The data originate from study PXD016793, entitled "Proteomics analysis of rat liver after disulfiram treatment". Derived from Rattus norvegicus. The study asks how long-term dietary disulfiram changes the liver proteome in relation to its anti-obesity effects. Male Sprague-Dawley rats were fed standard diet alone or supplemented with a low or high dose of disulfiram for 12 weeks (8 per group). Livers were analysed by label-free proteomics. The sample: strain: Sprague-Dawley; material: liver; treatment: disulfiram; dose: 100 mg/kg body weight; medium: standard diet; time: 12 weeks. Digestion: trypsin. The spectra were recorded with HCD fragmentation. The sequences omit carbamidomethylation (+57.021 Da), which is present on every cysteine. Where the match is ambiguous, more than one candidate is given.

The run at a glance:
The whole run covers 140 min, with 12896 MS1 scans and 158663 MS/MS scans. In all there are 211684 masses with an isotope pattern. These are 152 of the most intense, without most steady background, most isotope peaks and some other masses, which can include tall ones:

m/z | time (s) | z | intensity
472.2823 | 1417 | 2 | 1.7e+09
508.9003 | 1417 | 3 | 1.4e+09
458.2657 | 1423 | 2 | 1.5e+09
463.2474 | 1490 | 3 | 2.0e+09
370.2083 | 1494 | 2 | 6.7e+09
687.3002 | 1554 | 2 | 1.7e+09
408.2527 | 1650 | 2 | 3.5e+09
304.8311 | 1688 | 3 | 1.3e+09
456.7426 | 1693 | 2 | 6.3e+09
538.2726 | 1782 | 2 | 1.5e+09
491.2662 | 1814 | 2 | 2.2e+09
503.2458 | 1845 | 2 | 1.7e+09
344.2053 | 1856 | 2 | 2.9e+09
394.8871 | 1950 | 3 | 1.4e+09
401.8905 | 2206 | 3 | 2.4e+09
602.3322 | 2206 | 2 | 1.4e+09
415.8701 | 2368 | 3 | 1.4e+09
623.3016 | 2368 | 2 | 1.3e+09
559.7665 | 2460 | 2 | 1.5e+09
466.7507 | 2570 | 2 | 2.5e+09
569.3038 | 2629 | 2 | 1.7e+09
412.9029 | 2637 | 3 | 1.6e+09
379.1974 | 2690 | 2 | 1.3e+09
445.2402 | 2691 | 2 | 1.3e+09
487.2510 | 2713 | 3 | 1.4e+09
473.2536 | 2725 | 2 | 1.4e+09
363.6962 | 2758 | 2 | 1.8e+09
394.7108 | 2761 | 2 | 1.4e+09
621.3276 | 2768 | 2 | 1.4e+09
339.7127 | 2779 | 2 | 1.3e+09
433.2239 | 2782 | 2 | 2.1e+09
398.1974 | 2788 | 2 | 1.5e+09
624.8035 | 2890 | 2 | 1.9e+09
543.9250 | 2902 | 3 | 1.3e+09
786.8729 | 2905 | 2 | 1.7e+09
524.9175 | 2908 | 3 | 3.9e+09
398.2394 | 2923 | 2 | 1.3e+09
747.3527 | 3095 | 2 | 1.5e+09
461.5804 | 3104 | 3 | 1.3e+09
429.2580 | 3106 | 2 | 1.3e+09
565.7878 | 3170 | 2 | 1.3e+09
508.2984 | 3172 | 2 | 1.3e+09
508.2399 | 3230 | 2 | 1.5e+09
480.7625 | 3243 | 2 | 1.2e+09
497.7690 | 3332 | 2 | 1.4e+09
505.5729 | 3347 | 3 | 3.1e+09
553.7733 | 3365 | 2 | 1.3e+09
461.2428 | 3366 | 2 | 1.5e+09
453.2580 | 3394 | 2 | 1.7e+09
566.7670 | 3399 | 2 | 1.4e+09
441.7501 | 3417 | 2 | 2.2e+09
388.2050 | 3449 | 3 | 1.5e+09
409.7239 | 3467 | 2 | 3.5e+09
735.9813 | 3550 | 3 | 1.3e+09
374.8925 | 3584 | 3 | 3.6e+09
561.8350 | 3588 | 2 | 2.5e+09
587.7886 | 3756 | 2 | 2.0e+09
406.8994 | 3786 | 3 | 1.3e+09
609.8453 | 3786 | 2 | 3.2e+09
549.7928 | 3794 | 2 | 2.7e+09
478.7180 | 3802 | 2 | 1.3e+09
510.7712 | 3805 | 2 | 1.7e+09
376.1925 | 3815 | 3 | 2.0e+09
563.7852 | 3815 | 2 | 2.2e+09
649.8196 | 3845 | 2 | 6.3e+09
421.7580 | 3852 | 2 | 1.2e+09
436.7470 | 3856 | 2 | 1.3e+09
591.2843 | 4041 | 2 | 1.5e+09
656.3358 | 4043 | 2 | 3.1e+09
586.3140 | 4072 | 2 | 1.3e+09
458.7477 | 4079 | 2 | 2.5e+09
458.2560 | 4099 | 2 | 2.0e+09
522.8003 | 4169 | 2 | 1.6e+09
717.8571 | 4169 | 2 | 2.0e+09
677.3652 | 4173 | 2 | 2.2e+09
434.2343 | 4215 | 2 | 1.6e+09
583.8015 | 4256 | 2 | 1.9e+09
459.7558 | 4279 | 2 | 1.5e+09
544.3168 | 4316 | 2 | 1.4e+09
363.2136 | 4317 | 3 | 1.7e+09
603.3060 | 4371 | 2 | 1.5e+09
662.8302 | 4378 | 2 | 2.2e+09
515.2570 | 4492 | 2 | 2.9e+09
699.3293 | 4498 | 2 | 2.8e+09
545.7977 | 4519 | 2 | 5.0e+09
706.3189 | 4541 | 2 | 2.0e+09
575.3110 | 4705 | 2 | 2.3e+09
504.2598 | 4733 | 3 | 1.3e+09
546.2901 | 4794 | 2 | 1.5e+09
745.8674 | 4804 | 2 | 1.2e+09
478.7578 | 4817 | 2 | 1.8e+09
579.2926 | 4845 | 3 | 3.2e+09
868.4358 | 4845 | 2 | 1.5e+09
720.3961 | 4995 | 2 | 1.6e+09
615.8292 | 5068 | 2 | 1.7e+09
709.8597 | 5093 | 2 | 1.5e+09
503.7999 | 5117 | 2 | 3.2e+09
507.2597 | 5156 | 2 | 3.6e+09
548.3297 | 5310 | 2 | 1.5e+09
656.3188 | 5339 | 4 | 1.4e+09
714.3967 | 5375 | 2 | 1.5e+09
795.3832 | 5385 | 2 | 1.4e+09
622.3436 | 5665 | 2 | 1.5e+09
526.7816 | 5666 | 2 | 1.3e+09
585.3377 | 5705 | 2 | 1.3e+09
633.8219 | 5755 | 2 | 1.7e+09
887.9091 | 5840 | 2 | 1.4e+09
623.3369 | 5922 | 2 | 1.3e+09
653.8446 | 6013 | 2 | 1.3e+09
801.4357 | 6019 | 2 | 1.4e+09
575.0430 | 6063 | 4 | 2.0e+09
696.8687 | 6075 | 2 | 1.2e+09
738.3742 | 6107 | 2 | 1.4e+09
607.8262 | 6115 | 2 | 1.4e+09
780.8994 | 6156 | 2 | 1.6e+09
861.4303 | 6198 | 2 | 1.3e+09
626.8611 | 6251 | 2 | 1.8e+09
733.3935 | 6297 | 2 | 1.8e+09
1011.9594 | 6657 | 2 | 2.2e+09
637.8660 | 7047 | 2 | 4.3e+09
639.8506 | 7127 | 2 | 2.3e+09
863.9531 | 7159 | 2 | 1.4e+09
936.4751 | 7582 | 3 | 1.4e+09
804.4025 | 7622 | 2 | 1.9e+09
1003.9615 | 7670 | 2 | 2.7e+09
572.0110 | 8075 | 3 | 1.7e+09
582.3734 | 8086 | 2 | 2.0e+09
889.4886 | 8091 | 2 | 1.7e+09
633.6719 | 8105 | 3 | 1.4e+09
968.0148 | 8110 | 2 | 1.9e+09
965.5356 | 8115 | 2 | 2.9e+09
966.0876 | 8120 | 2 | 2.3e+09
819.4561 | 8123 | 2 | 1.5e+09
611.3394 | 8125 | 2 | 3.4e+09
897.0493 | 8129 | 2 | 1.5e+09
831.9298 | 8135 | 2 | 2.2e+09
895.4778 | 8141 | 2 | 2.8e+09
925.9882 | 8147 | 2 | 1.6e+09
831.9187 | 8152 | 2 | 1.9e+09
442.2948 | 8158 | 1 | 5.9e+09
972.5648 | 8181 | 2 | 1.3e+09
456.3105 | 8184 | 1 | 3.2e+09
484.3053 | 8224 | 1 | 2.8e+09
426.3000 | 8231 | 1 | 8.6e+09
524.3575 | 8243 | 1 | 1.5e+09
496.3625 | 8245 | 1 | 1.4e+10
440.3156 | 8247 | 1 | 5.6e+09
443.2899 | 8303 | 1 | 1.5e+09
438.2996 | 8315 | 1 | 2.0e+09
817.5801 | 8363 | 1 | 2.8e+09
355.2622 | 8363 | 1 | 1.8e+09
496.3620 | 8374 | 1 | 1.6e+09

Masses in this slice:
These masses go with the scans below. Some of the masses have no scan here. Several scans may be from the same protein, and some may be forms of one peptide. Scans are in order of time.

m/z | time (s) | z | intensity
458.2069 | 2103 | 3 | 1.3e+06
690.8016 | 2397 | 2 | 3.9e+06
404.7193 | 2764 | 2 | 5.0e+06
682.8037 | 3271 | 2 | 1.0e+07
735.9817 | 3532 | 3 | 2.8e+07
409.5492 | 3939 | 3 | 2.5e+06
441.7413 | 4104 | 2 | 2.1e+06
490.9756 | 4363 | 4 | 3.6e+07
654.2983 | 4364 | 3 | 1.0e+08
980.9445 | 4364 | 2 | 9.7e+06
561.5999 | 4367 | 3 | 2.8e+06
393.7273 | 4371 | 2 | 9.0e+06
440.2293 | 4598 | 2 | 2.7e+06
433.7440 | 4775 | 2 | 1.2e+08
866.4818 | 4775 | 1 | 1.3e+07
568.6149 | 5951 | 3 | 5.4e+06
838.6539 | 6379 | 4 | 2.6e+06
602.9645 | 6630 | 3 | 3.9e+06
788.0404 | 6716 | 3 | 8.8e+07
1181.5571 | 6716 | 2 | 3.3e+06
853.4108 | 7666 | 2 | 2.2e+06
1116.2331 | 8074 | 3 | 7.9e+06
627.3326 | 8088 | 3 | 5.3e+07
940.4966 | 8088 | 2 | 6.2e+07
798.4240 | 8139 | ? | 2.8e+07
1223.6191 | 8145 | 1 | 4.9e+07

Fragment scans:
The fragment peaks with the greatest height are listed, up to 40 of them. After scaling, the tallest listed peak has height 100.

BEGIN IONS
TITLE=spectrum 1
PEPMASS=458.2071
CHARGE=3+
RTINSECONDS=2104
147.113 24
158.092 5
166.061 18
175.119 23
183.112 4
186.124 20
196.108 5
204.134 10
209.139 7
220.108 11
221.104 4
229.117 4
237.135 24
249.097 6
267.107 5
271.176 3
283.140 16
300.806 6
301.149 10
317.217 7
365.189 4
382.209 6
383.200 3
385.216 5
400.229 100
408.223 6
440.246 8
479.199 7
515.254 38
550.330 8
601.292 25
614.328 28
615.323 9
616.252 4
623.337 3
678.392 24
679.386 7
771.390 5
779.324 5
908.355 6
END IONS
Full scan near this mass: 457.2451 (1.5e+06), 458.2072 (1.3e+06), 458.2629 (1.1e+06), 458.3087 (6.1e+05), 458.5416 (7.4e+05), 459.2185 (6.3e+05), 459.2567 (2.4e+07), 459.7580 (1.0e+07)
Interpretation: LDVHEYHCGSR (90%)
Protein: XIAP associated factor 1 (Xaf1, A0ABK0M5E1)
Explained peaks:
- y1, 175.119
- y4, 479.199
- y7, 908.355
- y1-NH3, 158.092
- y6, 779.324
- b2, 229.117
- y5, 616.252

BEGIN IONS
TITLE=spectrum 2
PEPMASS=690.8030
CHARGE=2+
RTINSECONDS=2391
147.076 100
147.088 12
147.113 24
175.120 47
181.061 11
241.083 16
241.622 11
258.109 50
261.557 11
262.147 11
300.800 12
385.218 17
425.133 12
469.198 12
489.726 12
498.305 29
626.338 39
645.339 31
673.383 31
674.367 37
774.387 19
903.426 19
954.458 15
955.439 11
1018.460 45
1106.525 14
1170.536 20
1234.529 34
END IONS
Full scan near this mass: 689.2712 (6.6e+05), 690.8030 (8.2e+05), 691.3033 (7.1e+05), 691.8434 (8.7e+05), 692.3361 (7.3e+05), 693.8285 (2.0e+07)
Interpretation: RVEIM(ox)EEDSEQ (99%)
Protein: Ubiquitin carboxyl-terminal hydrolase (Usp14, Q5U2N2)
Explained peaks:
- y1, 147.076
- y2-H2O, 258.109
- b8, 1018.460
- b10, 1234.529
- b5, 645.339
- b4, 498.305
- b10-CH4SO, 1170.536
- b6, 774.387
- b7, 903.426
- b3, 385.218
- b8-CH4SO, 954.458

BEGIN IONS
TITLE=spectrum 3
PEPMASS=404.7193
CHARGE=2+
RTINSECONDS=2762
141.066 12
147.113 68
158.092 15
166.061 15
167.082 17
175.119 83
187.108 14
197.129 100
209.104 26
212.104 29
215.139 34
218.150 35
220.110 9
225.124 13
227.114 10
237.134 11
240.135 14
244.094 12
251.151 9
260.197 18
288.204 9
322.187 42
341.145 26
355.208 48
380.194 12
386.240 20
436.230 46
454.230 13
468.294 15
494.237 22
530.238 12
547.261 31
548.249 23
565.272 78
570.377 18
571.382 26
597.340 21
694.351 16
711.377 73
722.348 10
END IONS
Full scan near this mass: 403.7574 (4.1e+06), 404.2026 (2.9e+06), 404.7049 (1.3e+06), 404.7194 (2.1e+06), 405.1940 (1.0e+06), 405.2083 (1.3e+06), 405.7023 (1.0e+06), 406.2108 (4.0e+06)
Interpretation: PQDLHAK (95%)
Protein: Zinc finger protein 385D (Zfp385d, A0ABK0LKB7)
Explained peaks:
- y6, 711.377
- y1, 147.113
- y3, 355.208
- int. LHA, 322.187
- y2, 218.150
- b3, 341.145
- int. QDLH, 494.237
- y6-NH3, 694.351
- y4, 468.294
- b4, 454.230

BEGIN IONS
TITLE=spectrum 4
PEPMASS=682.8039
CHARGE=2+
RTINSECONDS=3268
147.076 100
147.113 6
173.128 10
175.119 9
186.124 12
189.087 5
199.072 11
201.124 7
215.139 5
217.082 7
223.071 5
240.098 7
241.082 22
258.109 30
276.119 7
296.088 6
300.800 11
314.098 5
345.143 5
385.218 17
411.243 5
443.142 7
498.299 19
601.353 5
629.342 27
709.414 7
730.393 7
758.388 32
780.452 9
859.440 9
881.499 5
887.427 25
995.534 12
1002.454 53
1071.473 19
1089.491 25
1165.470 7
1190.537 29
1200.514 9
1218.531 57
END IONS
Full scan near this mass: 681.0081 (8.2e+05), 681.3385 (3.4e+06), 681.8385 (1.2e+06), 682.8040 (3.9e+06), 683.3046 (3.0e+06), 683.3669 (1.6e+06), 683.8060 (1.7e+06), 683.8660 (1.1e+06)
Compared with scan 2, this peptide measures about 16.00 Da lighter. The peaks in common include that scan's b3, b4 and y1. Shifted by that mass: scan 2's b5 to 629.342, b6 to 758.388, b7 to 887.427, b8 to 1002.454, b10 to 1218.531.
Interpretation: RVEIMEEDSEQ (99%)
Protein: Ubiquitin carboxyl-terminal hydrolase (Usp14, Q5U2N2)
Explained peaks:
- y1, 147.076
- b10, 1218.531
- b8, 1002.454
- b6, 758.388
- y2-H2O, 258.109
- a10, 1190.537
- b5, 629.342
- b9, 1089.491
- b7, 887.427
- b9-H2O, 1071.473
- b4, 498.299
- b3, 385.218
- int. SE-H2O, 199.072
- b10-H2O, 1200.514
- a6, 730.393
- y2, 276.119
- int. SE, 217.082
- y3-H2O, 345.143
- int. SE-CO, 189.087

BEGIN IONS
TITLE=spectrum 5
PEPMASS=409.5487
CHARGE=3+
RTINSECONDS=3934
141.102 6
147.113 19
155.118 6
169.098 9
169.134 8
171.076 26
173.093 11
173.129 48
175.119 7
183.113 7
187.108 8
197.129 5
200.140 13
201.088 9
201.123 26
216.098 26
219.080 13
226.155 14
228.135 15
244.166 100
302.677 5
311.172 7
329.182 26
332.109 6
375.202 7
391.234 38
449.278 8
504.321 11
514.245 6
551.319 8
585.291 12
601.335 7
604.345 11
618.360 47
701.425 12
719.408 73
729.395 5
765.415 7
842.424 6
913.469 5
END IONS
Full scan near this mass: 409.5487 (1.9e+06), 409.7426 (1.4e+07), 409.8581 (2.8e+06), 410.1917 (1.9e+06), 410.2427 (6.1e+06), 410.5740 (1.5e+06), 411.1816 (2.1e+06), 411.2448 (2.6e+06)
Interpretation: AEIAGSIAAHMR (90%)
Protein: Similar to SCO cytochrome oxidase deficient homolog 1 (Yeast) (Predicted) (Sco1, A6HFH6)
Explained peaks:
- y5, 585.291
- a2, 173.093
- b2, 201.088
- y1, 175.119
- y8, 842.424
- y9, 913.469

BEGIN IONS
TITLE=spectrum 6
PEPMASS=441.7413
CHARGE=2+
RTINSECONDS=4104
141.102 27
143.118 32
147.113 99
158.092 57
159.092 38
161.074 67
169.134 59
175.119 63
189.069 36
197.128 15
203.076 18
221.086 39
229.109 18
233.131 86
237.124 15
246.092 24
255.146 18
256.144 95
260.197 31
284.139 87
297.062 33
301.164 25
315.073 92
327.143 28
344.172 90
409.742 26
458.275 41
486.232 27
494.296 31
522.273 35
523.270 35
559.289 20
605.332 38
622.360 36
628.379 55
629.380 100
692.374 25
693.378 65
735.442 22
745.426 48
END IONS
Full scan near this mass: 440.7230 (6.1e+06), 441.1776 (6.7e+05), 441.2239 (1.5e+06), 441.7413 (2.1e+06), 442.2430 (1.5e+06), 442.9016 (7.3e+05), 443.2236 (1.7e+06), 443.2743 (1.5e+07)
Interpretation: M(ox)LQSFIK (99%)
Protein: ATP synthase subunit ATP5MPL, mitochondrial (Atp5mpl, D3Z9R8)
Explained peaks:
- y1, 147.113
- a2, 233.131
- y5-NH3, 605.332
- y5, 622.360
- y4, 494.296
- y2, 260.197
- prec-CH4SO^2, 409.742
- y6, 735.442
- b2-CH4SO, 197.128
Another precursor seems to contribute: GMGLSLM(ox)R (2+, m/z 440.72): y1 175.119, b2 189.069, b3 246.092, y4 522.273, b6 559.289, y6 692.374

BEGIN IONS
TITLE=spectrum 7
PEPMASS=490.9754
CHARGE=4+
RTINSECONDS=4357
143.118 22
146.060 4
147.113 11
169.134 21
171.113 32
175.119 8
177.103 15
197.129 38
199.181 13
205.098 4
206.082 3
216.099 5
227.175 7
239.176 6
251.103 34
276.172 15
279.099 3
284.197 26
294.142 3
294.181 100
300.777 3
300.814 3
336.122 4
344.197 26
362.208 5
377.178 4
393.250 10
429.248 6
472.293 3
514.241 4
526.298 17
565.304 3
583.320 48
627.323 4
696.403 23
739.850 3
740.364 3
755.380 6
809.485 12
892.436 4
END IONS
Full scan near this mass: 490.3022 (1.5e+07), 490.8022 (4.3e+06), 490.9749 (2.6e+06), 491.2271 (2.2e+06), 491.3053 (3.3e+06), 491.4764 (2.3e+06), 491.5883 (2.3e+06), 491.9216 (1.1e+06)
Interpretation: DYGFSQEEIHQLHSDR (90%)
Protein: Alpha-methylacyl-CoA racemase (Amacr, P70473)
Explained peaks:
- a2, 251.103
- y1, 175.119
- y6, 755.380
- y7, 892.436
- y4, 514.241
- b3, 336.122
- y5, 627.323
- y3, 377.178
- b2, 279.099
- y12^2, 739.850
Another precursor seems to contribute: AVLLGPPGAGK (2+, m/z 490.30): y1 147.113, b2 171.113, b3 284.197, y5 429.248, y6 526.298, y7 583.320, y8 696.403, y9 809.485

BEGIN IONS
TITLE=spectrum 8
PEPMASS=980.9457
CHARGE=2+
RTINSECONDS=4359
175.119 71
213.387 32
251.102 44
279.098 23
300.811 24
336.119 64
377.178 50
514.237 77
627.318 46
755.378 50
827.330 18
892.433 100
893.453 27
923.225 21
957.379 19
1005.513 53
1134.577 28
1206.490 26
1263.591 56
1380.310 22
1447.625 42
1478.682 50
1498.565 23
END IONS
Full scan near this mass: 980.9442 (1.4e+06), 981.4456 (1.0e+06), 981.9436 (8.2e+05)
The same neutral mass as scan 7, in a different charge state and at about the same time. The peaks in common include scan 7's b2, b3, y1, y3, y4, y5, y6 and y7.
Interpretation: DYGFSQEEIHQLHSDR (99%)
Protein: Alpha-methylacyl-CoA racemase (Amacr, P70473)
Explained peaks:
- y7, 892.433
- y4, 514.237
- y1, 175.119
- b3, 336.119
- y10, 1263.591
- y8, 1005.513
- y6, 755.378
- y12, 1478.682
- y3, 377.178
- y5, 627.318
- a2, 251.102
- b12, 1447.625
- y9, 1134.577
- b10, 1206.490
- b2, 279.098
- b7, 827.330

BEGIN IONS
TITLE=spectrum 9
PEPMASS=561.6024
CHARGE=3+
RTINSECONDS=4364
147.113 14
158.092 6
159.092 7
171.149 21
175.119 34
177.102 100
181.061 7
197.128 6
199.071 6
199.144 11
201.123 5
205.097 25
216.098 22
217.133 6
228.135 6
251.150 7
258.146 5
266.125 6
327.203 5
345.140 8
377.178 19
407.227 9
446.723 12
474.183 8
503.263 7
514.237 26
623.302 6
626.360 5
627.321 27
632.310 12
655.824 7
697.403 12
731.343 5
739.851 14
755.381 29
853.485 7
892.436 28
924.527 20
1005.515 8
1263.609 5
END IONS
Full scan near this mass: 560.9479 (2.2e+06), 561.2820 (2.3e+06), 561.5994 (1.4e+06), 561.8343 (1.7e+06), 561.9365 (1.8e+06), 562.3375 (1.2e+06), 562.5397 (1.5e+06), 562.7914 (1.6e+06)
Against scan 7, the neutral mass is about 278.09 Da lighter. The peaks in common include scan 7's y1, y3, y4, y5, y6, y7 and y12^2.
Interpretation: GFSQEEIHQLHSDR (99%)
Protein: Alpha-methylacyl-CoA racemase (Amacr, P70473)
Explained peaks:
- a2, 177.102
- y1, 175.119
- y6, 755.381
- y7, 892.436
- y5, 627.321
- y4, 514.237
- b2, 205.097
- int. SQ, 216.098
- y3, 377.178
- y12^2, 739.851
- y10^2, 632.310
- y7^2, 446.723
- int. SQEE, 474.183
- y8, 1005.515
- int. SQE, 345.140
- y8^2, 503.263
- int. IH, 251.150
- int. HQ, 266.125
- y10-H2O^2, 623.302
- y1-NH3, 158.092
- y10, 1263.609
- y12-NH3^2, 731.343

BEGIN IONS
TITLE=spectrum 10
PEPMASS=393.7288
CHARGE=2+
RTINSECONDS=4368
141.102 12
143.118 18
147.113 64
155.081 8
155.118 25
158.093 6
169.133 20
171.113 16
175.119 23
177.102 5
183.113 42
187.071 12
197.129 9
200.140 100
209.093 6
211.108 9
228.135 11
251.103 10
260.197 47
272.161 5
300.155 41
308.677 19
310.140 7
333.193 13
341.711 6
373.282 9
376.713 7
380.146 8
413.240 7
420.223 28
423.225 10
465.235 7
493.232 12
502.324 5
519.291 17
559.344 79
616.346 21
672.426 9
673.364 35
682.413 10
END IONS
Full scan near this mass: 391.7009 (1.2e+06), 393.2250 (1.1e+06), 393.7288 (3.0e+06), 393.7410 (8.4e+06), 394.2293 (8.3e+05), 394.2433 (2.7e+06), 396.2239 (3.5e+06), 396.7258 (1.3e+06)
Interpretation: LGPVSWK (99%)
Protein: Similar to SCO cytochrome oxidase deficient homolog 1 (Yeast) (Predicted) (Sco1, A6HFH6)
Explained peaks:
- y1, 147.113
- y6, 673.364
- y3, 420.223
- y5, 616.346
- y5^2, 308.677
- a2, 143.118
- y4, 519.291
- b2, 171.113
- y2, 333.193

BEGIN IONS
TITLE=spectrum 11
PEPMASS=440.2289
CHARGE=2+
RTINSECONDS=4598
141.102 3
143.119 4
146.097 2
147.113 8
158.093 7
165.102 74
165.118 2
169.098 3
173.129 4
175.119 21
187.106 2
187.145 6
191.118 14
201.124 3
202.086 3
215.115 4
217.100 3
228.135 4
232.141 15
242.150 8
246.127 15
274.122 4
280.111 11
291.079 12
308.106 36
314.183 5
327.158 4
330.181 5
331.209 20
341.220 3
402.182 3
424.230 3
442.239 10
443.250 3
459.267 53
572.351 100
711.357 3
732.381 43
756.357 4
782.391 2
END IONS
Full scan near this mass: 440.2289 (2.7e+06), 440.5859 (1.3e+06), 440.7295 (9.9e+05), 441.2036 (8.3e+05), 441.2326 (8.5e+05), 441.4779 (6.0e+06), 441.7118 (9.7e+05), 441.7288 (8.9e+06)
Interpretation: FCIQVGR (99%)
Protein: Nucleoside diphosphate kinase B (Nme2, P19804) (or a close relative)
Explained peaks:
- y5, 572.351
- y4, 459.267
- y6, 732.381
- b2, 308.106
- y1, 175.119
- y3, 331.209
- int. CI-CO, 246.127
- y2, 232.141
- a2, 280.111
- y4-NH3, 442.239
- int. IQ, 242.150
- y1-NH3, 158.093
- y3-NH3, 314.183
- int. CI, 274.122
- int. QV, 228.135
- y2-NH3, 215.115
- int. IQV, 341.220
- int. CIQ, 402.182

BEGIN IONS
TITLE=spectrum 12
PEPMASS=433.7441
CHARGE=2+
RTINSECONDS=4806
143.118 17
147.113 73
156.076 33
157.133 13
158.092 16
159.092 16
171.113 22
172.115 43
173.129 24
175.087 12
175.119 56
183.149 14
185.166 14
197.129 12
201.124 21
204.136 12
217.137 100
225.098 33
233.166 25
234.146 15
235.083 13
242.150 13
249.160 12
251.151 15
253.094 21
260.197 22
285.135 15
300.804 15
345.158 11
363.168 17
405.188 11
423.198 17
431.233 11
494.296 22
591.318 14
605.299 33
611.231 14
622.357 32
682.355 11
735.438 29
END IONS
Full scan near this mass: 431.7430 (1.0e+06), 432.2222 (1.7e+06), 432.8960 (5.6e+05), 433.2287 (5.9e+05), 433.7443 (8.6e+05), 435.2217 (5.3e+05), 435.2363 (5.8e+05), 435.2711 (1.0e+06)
Compared with scan 6, the neutral mass is about 15.99 Da lighter. Recurring here: that scan's y1, y2, y4, y5 and y6.
Interpretation: MLQSFIK (95%)
Protein: ATP synthase subunit ATP5MPL, mitochondrial (Atp5mpl, D3Z9R8)
Explained peaks:
- a2, 217.137
- y1, 147.113
- y5, 622.357
- y6, 735.438
- y2, 260.197
- y4, 494.296
- int. QSF, 363.168
- int. QSF-H2O, 345.158

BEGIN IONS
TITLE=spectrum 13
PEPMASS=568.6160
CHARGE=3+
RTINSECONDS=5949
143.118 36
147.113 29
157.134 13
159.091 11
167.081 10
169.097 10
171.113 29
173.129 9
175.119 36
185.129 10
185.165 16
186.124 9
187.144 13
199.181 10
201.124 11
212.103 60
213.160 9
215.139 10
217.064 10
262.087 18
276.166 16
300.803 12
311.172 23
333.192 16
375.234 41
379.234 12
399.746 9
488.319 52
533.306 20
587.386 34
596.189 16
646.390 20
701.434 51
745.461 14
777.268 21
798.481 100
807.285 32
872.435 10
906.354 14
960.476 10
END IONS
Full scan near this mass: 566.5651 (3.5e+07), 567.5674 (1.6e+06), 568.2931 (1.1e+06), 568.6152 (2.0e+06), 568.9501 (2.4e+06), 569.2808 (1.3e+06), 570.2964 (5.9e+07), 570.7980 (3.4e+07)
Interpretation: VAVSADPNVPNVIVTR, carrying an iron(III) ion in place of three protons (+52.911 Da) at an undetermined site (90%)
Protein: Rho GDP-dissociation inhibitor 1 (Arhgdia, Q5XI73)
Explained peaks:
- y7, 798.481
- int. PN, 212.103
- y4, 488.319
- y6, 701.434
- y3, 375.234
- a2, 143.118
- y1, 175.119
- y5, 587.386
- b8, 807.285
- b2, 171.113
- int. PNV, 311.172
- y2, 276.166
- b6, 596.189
- int. VI-CO, 185.165
- b9, 906.354
- int. VT, 201.124
- y7^2, 399.746
- int. VI, 213.160
- int. VT-CO, 173.129

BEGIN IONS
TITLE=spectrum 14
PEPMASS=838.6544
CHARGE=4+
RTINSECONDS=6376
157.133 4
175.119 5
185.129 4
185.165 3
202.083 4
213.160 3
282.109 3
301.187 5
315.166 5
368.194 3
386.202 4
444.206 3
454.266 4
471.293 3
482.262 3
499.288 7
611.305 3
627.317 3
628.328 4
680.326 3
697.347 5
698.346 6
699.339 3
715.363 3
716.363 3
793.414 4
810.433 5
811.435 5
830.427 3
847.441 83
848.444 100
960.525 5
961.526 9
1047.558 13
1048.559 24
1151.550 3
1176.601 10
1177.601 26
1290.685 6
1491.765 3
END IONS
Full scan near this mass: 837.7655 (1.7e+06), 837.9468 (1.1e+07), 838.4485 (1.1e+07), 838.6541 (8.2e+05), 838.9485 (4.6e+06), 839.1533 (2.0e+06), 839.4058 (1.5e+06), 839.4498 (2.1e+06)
Interpretation: DPSVGEHTVEVLKDYGFSQEEIHQLHSDR (60%)
Protein: Alpha-methylacyl-CoA racemase (Amacr, P70473), if the peptide is right
Explained peaks:
- y1, 175.119
- y5, 627.317
- b3-H2O, 282.109

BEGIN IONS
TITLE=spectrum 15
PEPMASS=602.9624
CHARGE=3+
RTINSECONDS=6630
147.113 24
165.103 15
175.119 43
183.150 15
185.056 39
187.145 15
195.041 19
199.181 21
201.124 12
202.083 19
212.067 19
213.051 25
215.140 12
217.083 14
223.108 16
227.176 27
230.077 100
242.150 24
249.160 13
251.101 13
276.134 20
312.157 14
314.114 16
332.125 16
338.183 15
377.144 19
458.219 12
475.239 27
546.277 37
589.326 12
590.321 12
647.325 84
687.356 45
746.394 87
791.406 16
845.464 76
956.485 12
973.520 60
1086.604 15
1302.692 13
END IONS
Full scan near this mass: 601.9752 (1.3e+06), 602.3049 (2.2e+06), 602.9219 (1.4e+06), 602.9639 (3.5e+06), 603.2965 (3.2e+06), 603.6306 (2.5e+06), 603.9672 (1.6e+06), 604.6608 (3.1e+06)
Interpretation: DNFQDTLQVVTAHYR (99%)
Protein: Endothelin-converting enzyme 1 (Ece1, P42893)
Explained peaks:
- b2, 230.077
- y6, 746.394
- y5, 647.325
- y7, 845.464
- y8, 973.520
- y1, 175.119
- y4, 546.277
- y3, 475.239
- b2-NH3, 213.051
- int. LQ, 242.150
- int. FQ, 276.134
- b3, 377.144
- a2, 202.083
- b2-H2O, 212.067
- int. TL-CO, 187.145
- y2, 338.183
- y9, 1086.604
- int. DT, 217.083
- y3-NH3, 458.219
- int. TL, 215.140
- int. VT, 201.124
- y8-NH3, 956.485

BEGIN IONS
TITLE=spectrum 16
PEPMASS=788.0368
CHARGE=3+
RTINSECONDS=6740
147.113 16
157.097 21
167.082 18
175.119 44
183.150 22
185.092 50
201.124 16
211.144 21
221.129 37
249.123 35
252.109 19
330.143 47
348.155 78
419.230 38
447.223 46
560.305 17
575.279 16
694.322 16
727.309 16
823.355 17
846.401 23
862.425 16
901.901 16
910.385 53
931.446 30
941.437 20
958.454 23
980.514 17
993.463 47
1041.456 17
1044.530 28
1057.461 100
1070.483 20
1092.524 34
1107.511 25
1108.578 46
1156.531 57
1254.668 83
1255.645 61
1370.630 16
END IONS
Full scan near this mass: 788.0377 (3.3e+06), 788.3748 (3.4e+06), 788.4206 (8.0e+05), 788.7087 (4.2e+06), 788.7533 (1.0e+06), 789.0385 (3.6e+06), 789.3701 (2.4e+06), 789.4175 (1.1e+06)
Interpretation: PSYVLSGSAMNVVFSEDEM(ox)KR (90%)
Explained peaks:
- y8, 1057.461
- b3, 348.155
- y9, 1156.531
- y7, 910.385
- b2, 185.092
- b10, 993.463
- b3-H2O, 330.143
- b4, 447.223
- y1, 175.119
- a4, 419.230
- y9-CH4SO, 1092.524
- b11, 1107.511
- y17^2, 958.454
- a2, 157.097
- b2-H2O, 167.082
- y6, 823.355
- b5, 560.305
- int. LS, 201.124
- y5, 694.322
- b9, 862.425
- y16^2, 901.901

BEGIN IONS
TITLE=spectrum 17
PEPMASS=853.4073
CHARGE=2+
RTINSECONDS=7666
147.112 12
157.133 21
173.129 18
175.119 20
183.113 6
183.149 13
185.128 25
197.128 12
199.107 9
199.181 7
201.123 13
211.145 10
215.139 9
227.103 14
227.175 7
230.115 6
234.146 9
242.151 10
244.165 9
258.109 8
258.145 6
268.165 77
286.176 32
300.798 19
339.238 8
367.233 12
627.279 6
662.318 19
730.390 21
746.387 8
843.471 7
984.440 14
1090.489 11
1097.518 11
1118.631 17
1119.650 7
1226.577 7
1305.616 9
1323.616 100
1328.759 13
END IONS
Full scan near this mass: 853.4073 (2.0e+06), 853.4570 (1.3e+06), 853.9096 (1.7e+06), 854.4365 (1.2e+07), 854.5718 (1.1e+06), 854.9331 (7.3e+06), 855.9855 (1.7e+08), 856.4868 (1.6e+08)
Interpretation: no reliable match

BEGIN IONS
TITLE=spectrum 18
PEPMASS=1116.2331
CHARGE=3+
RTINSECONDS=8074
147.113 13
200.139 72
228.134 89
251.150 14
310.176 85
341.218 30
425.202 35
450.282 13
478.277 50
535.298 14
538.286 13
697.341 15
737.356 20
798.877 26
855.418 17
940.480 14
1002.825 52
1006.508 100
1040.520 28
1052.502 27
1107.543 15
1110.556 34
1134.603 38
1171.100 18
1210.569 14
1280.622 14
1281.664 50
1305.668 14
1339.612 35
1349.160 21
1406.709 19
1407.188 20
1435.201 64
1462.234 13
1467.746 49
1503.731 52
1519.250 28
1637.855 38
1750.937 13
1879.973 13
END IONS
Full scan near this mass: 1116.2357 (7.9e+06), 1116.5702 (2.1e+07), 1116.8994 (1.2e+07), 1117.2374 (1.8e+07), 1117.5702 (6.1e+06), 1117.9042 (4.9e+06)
Interpretation: NIIHGSDSVESAEKEIGLWFKPEELIDYK (99%)
Protein: Nucleoside diphosphate kinase B (Nme2, P19804)
Explained peaks:
- y8, 1006.508
- b2, 228.134
- y2, 310.176
- a2, 200.139
- y25^2, 1435.201
- y26^3, 1002.825
- y26^2, 1503.731
- y10, 1281.664
- b4, 478.277
- y11, 1467.746
- y13, 1637.855
- y9, 1134.603
- y3, 425.202
- b13, 1339.612
- prec-NH3^3, 1110.556
- b3, 341.218
- y27^3, 1040.520
- b27^2, 1519.250
- b10, 1052.502
- b15^2, 798.877
- b7, 737.356
- y24^2, 1406.709
- b21^2, 1171.100
- b16^2, 855.418
- int. PEELID, 697.341
- int. IH, 251.150
- b5, 535.298
- b12, 1210.569
- y22^2, 1305.668
- b18^2, 940.480
- y14, 1750.937
- y4, 538.286
- a4, 450.282
- y1, 147.113

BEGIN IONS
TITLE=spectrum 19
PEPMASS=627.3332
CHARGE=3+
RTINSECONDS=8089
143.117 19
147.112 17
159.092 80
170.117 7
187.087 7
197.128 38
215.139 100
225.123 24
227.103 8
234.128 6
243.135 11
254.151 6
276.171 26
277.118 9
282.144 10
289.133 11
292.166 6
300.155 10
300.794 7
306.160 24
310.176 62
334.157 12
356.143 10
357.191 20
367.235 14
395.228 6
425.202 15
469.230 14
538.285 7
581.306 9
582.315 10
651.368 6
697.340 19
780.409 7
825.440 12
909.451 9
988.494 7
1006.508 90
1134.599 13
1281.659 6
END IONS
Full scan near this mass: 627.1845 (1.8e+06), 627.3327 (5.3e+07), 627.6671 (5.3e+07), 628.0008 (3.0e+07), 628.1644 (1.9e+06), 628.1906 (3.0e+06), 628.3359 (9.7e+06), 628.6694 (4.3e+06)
Relative to scan 18, this peptide measures about 1466.70 Da lighter. The peaks in common include scan 18's y1, y2, y3, y4, y8, y9 and y10.
Interpretation: EIGLWFKPEELIDYK (99%)
Protein: Nucleoside diphosphate kinase B (Nme2, P19804)
Explained peaks:
- a2, 215.139
- y8, 1006.508
- W immonium, 159.092
- y2, 310.176
- int. FK, 276.171
- b2-H2O, 225.123
- int. GLW, 357.191
- int. PEELID, 697.340
- y1, 147.112
- y3, 425.202
- int. PEEL, 469.230
- y9, 1134.599
- b2, 243.135
- int. PEELI, 582.315
- b3-H2O, 282.144
- b3, 300.155
- int. PEE, 356.143
- b5-H2O, 581.306
- y7, 909.451
- int. PE, 227.103
- y8-H2O, 988.494
- y6, 780.409
- y4, 538.285
- y5, 651.368
- y2-H2O, 292.166
- b4-H2O, 395.228
- y10, 1281.659

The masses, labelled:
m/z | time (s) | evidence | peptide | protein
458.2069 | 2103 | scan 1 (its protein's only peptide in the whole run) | LDVHEYHCGSR | Xaf1 (rests on one peptide)
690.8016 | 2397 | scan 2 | RVEIM(ox)EEDSEQ | Usp14
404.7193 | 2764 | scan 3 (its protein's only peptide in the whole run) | PQDLHAK | Zfp385d (rests on one peptide)
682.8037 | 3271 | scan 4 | RVEIMEEDSEQ | Usp14
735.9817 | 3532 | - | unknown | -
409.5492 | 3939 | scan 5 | AEIAGSIAAHMR | Sco1
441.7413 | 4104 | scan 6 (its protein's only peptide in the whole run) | M(ox)LQSFIK | Atp5mpl (rests on one peptide)
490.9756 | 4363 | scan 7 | DYGFSQEEIHQLHSDR | Amacr
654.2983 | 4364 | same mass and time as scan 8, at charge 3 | DYGFSQEEIHQLHSDR | Amacr
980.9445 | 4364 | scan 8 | DYGFSQEEIHQLHSDR | Amacr
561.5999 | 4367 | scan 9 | GFSQEEIHQLHSDR | Amacr
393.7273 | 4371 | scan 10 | LGPVSWK | Sco1
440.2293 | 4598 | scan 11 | FCIQVGR | Nme2 (or a close relative)
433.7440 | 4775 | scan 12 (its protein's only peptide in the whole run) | MLQSFIK | Atp5mpl (rests on one peptide)
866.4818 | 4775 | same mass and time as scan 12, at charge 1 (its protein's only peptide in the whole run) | MLQSFIK | Atp5mpl (rests on one peptide)
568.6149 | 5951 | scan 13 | VAVSADPNVPNVIVTR + an iron(III) ion in place of three protons (+52.911 Da) (site open) | Arhgdia
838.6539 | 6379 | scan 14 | DPSVGEHTVEVLKDYGFSQEEIHQLHSDR (uncertain) | Amacr, if the peptide is right
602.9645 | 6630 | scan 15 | DNFQDTLQVVTAHYR | Ece1
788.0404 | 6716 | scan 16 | PSYVLSGSAMNVVFSEDEM(ox)KR | -
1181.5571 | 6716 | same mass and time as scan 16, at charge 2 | PSYVLSGSAMNVVFSEDEM(ox)KR | -
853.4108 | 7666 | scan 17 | unknown | -
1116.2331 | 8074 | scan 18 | NIIHGSDSVESAEKEIGLWFKPEELIDYK | Nme2
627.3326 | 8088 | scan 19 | EIGLWFKPEELIDYK | Nme2
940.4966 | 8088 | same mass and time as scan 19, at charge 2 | EIGLWFKPEELIDYK | Nme2
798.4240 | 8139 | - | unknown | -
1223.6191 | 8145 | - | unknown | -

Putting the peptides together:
- Scans 5 and 10: 2 peptides of Similar to SCO cytochrome oxidase deficient homolog 1 (Yeast) (Predicted) (Sco1, A6HFH6). These scans cover residues 73-79 and 267-278 of its 284 residues.
- Scans 7, 8 and 9: 2 peptides of Alpha-methylacyl-CoA racemase (Amacr, P70473). These scans cover residues 356-371 of its 382 residues. Scan 14 may belong here too.
- Scans 11, 18 and 19: 3 peptides of Nucleoside diphosphate kinase B (Nme2, P19804). These scans cover residues 108-143 of its 152 residues. 1 of the peptides could also come from a close relative.